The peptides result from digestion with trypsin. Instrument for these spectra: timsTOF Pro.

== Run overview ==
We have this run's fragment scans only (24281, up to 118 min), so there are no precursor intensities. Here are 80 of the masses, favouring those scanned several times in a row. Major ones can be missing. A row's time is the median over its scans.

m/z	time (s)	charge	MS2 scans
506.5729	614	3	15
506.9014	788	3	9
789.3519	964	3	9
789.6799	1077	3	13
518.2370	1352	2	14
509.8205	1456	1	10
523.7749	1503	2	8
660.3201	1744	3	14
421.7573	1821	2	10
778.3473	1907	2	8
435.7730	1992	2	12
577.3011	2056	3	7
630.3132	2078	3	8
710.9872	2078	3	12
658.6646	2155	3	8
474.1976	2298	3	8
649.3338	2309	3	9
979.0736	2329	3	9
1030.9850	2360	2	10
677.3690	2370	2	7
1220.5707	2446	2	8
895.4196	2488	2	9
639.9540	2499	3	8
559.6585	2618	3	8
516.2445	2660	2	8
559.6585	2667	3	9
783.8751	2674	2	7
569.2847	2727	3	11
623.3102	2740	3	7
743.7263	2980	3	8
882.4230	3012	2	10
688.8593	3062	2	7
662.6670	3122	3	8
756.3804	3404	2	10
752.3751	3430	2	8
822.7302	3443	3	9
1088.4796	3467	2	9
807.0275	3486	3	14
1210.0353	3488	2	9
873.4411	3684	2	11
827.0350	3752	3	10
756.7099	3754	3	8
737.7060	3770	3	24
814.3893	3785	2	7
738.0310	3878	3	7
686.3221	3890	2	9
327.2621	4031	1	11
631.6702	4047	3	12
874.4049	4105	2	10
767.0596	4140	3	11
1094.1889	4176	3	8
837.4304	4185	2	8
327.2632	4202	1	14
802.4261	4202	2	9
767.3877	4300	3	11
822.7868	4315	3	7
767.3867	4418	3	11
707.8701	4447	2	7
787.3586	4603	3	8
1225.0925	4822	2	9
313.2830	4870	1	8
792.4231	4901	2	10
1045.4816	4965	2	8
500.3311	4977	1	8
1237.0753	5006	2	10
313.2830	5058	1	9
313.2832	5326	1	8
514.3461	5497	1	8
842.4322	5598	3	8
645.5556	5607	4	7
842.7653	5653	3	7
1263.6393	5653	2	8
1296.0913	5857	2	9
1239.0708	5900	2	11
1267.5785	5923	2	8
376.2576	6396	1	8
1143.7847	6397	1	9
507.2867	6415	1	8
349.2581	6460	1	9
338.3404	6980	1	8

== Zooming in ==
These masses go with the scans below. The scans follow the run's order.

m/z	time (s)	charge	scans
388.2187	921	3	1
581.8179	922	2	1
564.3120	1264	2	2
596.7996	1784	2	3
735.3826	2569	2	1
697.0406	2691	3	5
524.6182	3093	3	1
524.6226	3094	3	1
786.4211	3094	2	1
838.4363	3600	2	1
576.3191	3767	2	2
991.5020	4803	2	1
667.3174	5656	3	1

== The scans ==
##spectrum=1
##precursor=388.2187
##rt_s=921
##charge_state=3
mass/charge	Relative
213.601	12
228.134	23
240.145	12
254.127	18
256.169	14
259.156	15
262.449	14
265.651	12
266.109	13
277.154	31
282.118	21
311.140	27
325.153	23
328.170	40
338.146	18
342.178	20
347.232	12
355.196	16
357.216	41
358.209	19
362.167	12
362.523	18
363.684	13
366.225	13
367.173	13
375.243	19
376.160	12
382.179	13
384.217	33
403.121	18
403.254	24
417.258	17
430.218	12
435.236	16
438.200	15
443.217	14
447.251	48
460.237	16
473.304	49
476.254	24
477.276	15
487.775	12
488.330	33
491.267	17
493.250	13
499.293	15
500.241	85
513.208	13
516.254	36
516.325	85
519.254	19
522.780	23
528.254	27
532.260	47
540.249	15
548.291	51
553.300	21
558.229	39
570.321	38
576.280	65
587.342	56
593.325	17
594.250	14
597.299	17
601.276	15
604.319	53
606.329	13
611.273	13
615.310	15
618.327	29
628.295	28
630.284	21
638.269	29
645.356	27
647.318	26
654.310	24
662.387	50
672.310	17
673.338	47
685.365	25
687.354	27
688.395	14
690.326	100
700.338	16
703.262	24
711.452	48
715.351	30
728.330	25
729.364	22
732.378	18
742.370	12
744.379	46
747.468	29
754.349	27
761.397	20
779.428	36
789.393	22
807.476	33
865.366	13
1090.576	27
Likeliest peptide: GNRFTNVQVK (confidence 90%)
Labelled peaks:
311.140	b3-NH3
328.170	b3
473.304	y4
487.775	y8-NH3^2
548.291	a5
553.300	y9^2
570.321	y5-NH3
576.280	b5
587.342	y5
672.310	b6-H2O
688.395	y6
690.326	b6
761.397	a7
789.393	b7

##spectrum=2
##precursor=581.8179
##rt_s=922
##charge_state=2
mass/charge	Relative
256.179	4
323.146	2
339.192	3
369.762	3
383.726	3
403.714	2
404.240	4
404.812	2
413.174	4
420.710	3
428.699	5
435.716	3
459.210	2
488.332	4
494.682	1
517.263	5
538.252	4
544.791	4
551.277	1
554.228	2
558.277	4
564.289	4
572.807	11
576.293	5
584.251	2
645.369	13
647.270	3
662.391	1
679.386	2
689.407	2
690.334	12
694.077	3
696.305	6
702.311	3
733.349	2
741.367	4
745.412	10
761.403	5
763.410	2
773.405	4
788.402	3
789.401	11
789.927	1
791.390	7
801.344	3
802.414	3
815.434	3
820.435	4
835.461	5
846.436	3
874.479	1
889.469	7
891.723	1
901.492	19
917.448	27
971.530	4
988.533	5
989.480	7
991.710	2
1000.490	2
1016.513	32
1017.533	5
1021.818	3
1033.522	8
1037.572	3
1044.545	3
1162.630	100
Same neutral mass as scan 1, at another charge and at about the same time. The peaks in common include scan 1's b5, b6 and b7.
Likeliest peptide: GNRFTNVQVK (confidence 98%)
Labelled peaks:
544.791	y9-NH3^2
558.277	b5-H2O
572.807	p-H2O^2
576.293	b5
690.334	b6
761.403	a7
789.401	b7
835.461	y7
917.448	b8
988.533	a9
1016.513	b9
1162.630	p

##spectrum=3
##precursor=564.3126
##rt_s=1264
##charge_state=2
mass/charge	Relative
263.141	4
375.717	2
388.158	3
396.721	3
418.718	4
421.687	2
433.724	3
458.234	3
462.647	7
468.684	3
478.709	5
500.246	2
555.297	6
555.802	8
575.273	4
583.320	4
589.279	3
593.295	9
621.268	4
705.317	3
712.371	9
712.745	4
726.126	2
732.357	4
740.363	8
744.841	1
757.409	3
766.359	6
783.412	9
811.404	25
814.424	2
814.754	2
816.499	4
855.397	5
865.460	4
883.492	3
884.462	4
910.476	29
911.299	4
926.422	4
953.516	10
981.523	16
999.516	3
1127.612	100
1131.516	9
Likeliest peptide: RVYSSFAVAK (confidence 95%)
Labelled peaks:
555.297	p-H2O^2
555.802	p-NH3^2
593.295	b5
712.371	a6
740.363	b6
783.412	a7
811.404	b7
910.476	b8
953.516	y9-H2O
981.523	b9
1127.612	p

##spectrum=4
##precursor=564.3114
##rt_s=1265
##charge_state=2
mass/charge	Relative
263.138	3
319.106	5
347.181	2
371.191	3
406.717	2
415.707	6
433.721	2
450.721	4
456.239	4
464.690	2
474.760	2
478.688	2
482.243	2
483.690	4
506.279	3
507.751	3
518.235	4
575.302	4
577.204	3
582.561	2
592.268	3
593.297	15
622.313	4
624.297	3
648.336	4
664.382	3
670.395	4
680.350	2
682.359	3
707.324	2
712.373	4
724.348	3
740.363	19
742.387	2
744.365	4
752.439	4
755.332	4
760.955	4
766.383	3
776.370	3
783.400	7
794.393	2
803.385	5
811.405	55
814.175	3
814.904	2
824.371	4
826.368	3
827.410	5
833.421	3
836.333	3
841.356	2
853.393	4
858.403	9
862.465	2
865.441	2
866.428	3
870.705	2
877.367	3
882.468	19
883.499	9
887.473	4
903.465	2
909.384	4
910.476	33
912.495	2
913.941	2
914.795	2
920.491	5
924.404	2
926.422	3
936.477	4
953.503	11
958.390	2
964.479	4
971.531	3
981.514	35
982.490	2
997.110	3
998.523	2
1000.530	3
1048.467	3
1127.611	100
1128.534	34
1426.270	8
The same precursor as scan 3 and at about the same time. The peaks in common include that scan's b5, b6, b7, b8 and b9.
Likeliest peptide: RVYSSFAVAK (confidence 99%)
Labelled peaks:
506.279	b4
575.302	b5-H2O
593.297	b5
712.373	a6
740.363	b6
794.393	b7-NH3
811.405	b7
910.476	b8
953.503	y9-H2O
964.479	b9-NH3
971.531	y9
981.514	b9
1127.611	p

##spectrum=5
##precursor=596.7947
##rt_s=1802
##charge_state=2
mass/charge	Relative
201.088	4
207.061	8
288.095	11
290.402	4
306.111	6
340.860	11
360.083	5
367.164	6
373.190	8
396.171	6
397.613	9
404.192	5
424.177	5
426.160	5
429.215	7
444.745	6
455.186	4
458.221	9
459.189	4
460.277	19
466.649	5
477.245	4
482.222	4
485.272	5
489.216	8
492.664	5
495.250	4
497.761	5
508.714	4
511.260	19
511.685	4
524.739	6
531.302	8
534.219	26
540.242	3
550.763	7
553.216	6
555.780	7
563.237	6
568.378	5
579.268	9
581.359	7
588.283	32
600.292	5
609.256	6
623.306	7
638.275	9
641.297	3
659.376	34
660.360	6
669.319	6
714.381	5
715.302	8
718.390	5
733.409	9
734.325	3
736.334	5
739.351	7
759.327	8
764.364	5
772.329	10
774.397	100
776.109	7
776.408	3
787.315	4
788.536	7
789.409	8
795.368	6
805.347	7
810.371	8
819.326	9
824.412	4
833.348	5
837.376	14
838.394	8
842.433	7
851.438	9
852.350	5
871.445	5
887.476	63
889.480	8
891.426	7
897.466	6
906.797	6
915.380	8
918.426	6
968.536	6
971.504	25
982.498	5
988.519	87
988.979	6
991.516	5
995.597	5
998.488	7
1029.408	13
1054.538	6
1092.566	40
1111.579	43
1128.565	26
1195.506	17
Likeliest peptide: GM[Oxidation]TLDQAAELK (confidence 99%)
Labelled peaks:
306.111	b3
458.221	internal-TLDQ
460.277	y4
534.219	b5
588.283	p-NH3^2
659.376	y6
669.319	b7-CH4SO
715.302	b7-H2O
774.397	y7
787.315	b8-NH3
887.476	y8
915.380	b9-H2O
971.504	y9-NH3
988.519	y9

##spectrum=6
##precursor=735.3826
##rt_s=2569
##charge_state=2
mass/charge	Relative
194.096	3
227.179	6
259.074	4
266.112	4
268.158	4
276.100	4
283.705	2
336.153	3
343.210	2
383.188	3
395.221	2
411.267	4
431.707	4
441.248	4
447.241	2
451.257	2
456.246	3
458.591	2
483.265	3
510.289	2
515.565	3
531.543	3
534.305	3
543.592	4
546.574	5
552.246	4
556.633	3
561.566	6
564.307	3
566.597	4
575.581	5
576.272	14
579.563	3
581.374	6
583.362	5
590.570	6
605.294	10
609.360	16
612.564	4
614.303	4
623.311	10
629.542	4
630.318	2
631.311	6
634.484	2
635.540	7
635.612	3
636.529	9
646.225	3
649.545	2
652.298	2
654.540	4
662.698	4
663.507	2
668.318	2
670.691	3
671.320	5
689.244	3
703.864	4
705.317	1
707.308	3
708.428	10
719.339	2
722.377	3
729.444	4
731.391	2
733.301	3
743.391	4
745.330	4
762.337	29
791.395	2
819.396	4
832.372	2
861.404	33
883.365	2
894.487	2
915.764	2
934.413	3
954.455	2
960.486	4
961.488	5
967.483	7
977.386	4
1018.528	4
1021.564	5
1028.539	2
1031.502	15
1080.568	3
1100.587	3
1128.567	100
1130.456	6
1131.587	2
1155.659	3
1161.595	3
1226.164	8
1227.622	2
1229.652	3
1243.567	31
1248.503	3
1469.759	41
Likeliest peptide: unknown

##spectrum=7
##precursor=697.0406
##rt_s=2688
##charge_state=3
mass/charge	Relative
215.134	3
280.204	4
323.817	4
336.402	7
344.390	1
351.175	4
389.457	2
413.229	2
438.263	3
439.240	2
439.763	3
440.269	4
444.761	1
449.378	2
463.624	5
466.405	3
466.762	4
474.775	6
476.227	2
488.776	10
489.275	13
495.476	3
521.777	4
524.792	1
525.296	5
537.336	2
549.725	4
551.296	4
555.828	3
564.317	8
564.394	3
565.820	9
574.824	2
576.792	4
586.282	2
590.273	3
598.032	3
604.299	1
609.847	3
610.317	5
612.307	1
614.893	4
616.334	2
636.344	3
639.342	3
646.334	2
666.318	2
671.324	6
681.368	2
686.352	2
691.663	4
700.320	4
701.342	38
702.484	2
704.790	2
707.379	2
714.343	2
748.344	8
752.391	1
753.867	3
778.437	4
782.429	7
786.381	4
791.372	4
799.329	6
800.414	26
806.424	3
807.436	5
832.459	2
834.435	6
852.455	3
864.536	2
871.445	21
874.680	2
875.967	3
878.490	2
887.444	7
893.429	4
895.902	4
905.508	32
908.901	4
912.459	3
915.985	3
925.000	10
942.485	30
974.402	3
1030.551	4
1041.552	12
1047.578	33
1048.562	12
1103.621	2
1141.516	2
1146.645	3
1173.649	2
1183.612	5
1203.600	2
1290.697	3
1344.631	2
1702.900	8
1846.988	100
Likeliest peptide: EIPADKPTPVVAAVPQAEEK (confidence 99%)
Labelled peaks:
215.134	a2
351.175	y6^2
476.227	y4
524.792	b10^2
537.336	internal-PVVAAV
586.282	y5-H2O
604.299	y5
609.847	b12^2
610.317	internal-PADKPT
616.334	y18^3
636.344	b6-H2O
701.342	y6
782.429	y15^2
800.414	y7
807.436	b16^2
834.435	b8-H2O
852.455	b8
871.445	y8
942.485	y9
1030.551	b10-H2O
1041.552	y10
1048.562	b10
1846.988	y18

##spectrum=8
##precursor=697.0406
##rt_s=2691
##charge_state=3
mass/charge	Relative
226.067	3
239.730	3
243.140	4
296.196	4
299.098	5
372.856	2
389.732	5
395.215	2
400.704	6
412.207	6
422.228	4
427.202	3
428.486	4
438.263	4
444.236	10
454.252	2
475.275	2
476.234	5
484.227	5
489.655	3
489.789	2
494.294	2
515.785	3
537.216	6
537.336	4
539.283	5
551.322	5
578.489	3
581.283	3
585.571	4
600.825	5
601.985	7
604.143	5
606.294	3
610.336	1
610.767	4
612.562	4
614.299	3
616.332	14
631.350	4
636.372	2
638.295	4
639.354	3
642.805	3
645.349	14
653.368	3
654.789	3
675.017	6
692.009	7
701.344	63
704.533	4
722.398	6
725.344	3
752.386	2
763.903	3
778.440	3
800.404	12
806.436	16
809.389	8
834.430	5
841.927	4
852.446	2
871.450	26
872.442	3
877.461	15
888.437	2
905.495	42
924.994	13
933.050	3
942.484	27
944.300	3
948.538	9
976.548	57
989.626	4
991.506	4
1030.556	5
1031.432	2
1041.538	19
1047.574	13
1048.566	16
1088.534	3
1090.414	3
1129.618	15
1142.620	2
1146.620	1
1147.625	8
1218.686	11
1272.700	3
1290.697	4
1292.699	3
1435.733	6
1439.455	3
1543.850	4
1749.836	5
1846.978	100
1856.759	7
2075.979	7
The same precursor as scan 7 and at about the same time. Recurring here: scan 7's y4, y6, y7, y8, y9, y10, y18 and y18^3.
Likeliest peptide: EIPADKPTPVVAAVPQAEEK (confidence 90%)
Labelled peaks:
296.196	internal-PVV
400.704	y7^2
476.234	y4
494.294	internal-PTPVV
515.785	b10-H2O^2
537.336	internal-PVVAAV
600.825	b12-H2O^2
610.336	y12-H2O^2
616.332	y18^3
645.349	b13^2
701.344	y6
800.404	y7
834.430	b8-H2O
852.446	b8
871.450	y8
942.484	y9
1030.556	b10-H2O
1041.538	y10
1048.566	b10
1129.618	b11-H2O
1147.625	b11
1218.686	b12
1272.700	b13-NH3
1846.978	y18

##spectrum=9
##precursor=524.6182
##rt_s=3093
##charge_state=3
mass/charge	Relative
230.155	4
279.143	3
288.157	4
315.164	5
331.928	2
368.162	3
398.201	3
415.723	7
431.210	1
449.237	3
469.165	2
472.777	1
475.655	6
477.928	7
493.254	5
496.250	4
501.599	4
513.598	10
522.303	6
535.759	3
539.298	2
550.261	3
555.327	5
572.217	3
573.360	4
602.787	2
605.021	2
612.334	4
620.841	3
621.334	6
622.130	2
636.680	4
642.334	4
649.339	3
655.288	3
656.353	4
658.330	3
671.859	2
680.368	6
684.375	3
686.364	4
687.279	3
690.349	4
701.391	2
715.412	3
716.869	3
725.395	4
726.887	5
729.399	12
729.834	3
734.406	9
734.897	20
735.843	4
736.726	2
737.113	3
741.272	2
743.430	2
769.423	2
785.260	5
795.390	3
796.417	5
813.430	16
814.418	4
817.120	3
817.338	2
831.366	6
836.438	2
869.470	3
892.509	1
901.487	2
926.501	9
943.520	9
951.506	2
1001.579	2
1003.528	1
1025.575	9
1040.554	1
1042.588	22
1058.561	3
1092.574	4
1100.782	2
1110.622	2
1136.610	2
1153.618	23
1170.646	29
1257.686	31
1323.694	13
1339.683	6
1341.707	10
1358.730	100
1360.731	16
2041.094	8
Likeliest peptide: NVTSQVIEELRQR (confidence 99%)
Labelled peaks:
315.164	b3
415.723	y6^2
555.327	y4-NH3
684.375	y5-NH3
701.391	y5
729.399	y12^2
926.501	y7-NH3
943.520	y7
1042.588	y8
1153.618	y9-NH3
1170.646	y9
1257.686	y10
1341.707	y11-NH3
1358.730	y11

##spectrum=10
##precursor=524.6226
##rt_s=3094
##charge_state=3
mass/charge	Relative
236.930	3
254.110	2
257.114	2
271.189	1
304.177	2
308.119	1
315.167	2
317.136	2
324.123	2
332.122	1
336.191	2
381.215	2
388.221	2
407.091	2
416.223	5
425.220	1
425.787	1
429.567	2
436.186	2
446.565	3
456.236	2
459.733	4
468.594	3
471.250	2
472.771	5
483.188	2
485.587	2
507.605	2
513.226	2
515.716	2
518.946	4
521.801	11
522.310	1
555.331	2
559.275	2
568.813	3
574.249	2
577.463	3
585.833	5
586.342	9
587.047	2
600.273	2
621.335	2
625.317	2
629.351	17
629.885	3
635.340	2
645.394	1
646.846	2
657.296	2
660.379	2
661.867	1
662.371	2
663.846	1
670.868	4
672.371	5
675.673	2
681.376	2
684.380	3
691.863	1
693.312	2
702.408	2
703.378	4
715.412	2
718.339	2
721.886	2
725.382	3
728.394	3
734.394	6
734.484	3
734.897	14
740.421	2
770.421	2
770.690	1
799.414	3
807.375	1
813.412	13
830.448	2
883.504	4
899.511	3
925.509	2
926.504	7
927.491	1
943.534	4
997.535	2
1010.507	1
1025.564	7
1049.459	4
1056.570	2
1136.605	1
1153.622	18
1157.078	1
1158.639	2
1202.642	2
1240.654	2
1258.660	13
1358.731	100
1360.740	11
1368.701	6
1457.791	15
The same precursor as scan 9 and at about the same time. Recurring here: that scan's b3, y7 and y11.
Likeliest peptide: NVTSQVIEELRQR (confidence 99%)
Labelled peaks:
315.167	b3
513.226	b5-NH3
518.946	p-NH3^3
521.801	y8^2
555.331	y4-NH3
585.833	y9^2
629.351	y10^2
635.340	b11^2
670.868	y11-H2O^2
684.380	y5-NH3
725.382	b7-NH3
813.412	y6-NH3
830.448	y6
925.509	y7-H2O
926.504	y7-NH3
943.534	y7
1025.564	y8-NH3
1153.622	y9-NH3
1240.654	y10-NH3
1358.731	y11
1457.791	y12

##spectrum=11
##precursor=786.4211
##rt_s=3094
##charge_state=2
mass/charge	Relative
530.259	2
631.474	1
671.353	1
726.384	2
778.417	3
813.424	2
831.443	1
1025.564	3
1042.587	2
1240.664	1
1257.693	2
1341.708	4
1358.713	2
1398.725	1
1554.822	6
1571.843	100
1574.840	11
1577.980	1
The same neutral mass as scan 9, in a different charge state and at about the same time. Recurring here: scan 9's y8, y10 and y11.
Likeliest peptide: NVTSQVIEELRQR (confidence 90%)
Labelled peaks:
530.259	b5
671.353	y11-NH3^2
813.424	y6-NH3
1025.564	y8-NH3
1042.587	y8
1240.664	y10-NH3
1257.693	y10
1341.708	y11-NH3
1358.713	y11
1571.843	p

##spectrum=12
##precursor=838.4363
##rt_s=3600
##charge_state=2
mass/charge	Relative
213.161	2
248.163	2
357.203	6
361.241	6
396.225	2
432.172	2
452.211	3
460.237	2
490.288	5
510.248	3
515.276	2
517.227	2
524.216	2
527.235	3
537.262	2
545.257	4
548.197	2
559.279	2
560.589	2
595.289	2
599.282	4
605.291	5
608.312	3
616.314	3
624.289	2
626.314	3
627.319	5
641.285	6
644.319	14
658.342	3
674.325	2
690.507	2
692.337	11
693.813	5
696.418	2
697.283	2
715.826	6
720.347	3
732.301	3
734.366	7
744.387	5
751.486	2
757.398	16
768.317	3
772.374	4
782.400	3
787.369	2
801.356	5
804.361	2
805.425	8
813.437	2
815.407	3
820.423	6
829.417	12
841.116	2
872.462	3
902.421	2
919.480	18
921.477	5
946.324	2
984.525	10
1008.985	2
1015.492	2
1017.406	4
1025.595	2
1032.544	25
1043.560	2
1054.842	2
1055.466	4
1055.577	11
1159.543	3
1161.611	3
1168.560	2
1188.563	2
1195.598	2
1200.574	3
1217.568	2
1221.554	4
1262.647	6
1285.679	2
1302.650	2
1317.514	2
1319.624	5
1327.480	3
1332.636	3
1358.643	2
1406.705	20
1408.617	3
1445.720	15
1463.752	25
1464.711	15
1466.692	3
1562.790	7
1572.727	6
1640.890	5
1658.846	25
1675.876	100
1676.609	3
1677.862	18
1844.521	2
Likeliest peptide: LVGSGTEINISDELTK (confidence 99%)
Labelled peaks:
213.161	b2
248.163	y2
361.241	y3
396.225	b5-H2O
460.237	y8^2
490.288	y4
515.276	b6
626.314	b7-H2O
644.319	b7
674.325	y6-H2O
692.337	y6
757.398	b8
805.425	y7
829.417	p-H2O^2
919.480	y8
984.525	b10
1032.544	y9
1161.611	y10
1168.560	b12-H2O
1262.647	y11
1302.650	y12-NH3
1406.705	y13
1445.720	y14-H2O
1562.790	y15

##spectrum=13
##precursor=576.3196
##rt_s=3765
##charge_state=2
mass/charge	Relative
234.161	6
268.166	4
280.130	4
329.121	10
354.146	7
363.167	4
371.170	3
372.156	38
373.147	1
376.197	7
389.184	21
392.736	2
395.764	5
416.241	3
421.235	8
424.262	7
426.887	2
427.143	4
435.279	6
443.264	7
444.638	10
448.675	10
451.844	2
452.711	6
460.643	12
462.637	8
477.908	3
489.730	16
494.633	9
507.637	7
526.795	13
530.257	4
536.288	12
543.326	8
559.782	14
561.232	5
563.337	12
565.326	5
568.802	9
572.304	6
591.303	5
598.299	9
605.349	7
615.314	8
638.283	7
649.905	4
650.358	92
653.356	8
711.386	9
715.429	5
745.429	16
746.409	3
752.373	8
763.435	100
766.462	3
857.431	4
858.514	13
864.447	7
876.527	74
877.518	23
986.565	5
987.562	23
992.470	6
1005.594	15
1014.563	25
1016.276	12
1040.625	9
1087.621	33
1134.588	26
Likeliest peptide: M[Oxidation]QLLSQFLR (confidence 98%)
Labelled peaks:
363.167	internal-SQF
371.170	b3-H2O
372.156	b3-NH3
389.184	b3
435.279	y3
563.337	y4
650.358	y5
653.356	b6-CH4SO
745.429	y6-H2O
746.409	y6-NH3
763.435	y6
858.514	y7-H2O
876.527	y7
986.565	y8-H2O
987.562	y8-NH3

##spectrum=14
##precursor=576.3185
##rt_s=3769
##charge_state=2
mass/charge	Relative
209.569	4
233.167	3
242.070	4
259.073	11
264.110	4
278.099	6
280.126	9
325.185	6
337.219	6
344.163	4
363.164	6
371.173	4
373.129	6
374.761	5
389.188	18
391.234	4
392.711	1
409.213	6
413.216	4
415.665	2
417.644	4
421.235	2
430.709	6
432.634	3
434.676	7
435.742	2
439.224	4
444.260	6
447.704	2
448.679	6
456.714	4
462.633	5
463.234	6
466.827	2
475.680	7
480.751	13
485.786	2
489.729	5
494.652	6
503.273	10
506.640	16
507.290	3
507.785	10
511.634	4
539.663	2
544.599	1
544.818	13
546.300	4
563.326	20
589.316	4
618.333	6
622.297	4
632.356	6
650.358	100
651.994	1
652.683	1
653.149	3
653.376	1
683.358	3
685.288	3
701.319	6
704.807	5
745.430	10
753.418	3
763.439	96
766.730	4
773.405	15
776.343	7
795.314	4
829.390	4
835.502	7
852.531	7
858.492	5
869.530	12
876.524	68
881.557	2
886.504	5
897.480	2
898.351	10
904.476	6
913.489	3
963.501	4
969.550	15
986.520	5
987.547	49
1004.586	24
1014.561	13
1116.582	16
The same precursor as scan 13 and at about the same time. The peaks in common include scan 13's y4, y5, y6 and y7.
Likeliest peptide: M[Oxidation]QLLSQFLR (confidence 99%)
Labelled peaks:
259.073	b2-NH3
325.185	b3-CH4SO
363.164	internal-SQF
371.173	b3-H2O
546.300	y4-NH3
563.326	y4
650.358	y5
745.430	y6-H2O
763.439	y6
876.524	y7
987.547	y8-NH3
1004.586	y8

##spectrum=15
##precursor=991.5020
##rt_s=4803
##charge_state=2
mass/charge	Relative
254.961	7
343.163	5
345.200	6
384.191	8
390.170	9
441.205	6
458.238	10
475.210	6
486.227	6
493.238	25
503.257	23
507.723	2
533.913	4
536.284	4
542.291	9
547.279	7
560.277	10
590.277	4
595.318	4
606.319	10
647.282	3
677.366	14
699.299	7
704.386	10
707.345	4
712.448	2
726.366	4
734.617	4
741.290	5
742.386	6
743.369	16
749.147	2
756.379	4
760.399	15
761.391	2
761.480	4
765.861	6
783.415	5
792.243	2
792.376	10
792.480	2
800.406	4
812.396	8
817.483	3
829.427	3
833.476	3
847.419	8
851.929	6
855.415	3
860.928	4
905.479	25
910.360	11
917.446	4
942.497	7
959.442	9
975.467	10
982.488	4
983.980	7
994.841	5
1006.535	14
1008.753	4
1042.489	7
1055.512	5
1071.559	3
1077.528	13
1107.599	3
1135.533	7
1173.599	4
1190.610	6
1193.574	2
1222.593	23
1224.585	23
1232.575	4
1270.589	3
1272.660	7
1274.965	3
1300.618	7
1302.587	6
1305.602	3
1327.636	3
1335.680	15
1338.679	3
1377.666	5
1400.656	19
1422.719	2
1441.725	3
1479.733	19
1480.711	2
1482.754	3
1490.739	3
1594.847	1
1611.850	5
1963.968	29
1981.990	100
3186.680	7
Likeliest peptide: FNQIGSLSETLDAIQM[Oxidation]AK (confidence 99%)
Labelled peaks:
390.170	b3
486.227	b4-NH3
493.238	y4
503.257	b4
560.277	b5
606.319	y5
677.366	y6
742.386	b7-H2O
743.369	b7-NH3
760.399	b7
829.427	b8-H2O
847.419	b8
851.929	y16-H2O^2
860.928	y16^2
905.479	y8
959.442	b9-NH3
982.488	p-H2O^2
1006.535	y9
1071.559	y10-CH4SO
1077.528	b10
1173.599	b11-NH3
1190.610	b11
1222.593	y11
1335.680	y12
1422.719	y13
1479.733	y14
1981.990	p

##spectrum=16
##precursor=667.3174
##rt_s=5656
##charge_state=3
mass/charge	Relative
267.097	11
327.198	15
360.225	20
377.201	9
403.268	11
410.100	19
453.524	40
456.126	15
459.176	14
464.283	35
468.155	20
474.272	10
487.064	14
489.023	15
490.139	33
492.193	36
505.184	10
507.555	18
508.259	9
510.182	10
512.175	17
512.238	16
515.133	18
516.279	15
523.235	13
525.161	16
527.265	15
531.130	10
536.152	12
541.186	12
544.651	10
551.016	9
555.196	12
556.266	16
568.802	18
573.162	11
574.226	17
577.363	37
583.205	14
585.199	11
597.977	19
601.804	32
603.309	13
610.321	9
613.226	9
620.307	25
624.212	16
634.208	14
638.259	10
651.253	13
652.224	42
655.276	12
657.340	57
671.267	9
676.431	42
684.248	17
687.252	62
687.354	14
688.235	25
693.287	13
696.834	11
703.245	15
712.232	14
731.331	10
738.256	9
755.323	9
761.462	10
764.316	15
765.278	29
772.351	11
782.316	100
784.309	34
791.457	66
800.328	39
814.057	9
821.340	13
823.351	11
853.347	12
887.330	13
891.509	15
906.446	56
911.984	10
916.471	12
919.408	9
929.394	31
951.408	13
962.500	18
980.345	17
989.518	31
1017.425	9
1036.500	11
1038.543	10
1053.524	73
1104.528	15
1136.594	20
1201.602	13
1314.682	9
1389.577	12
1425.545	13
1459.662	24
Likeliest peptide: EDNDVNLFM[Oxidation]DDVIFGLK (confidence 90%)
Labelled peaks:
327.198	internal-VNL
360.225	internal-VIF
456.126	b4-H2O
464.283	y4
525.161	internal-FM[Oxidation]DD
527.265	y9^2
555.196	b5-H2O
577.363	y5
657.340	y11^2
676.431	y6
687.252	b6
782.316	b7-H2O
791.457	y7
800.328	b7
929.394	b8-H2O
989.518	y9-CH4SO
1036.500	y9-NH3
1053.524	y9
1136.594	y10-CH4SO

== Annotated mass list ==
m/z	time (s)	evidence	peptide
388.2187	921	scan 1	GNRFTNVQVK
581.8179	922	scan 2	GNRFTNVQVK
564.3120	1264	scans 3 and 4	RVYSSFAVAK
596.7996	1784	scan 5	GM[Oxidation]TLDQAAELK
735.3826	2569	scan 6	unknown
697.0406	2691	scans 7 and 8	EIPADKPTPVVAAVPQAEEK
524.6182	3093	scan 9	NVTSQVIEELRQR
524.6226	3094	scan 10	NVTSQVIEELRQR
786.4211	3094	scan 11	NVTSQVIEELRQR
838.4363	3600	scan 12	LVGSGTEINISDELTK
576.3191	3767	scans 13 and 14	M[Oxidation]QLLSQFLR
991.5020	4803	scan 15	FNQIGSLSETLDAIQM[Oxidation]AK
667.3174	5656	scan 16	EDNDVNLFM[Oxidation]DDVIFGLK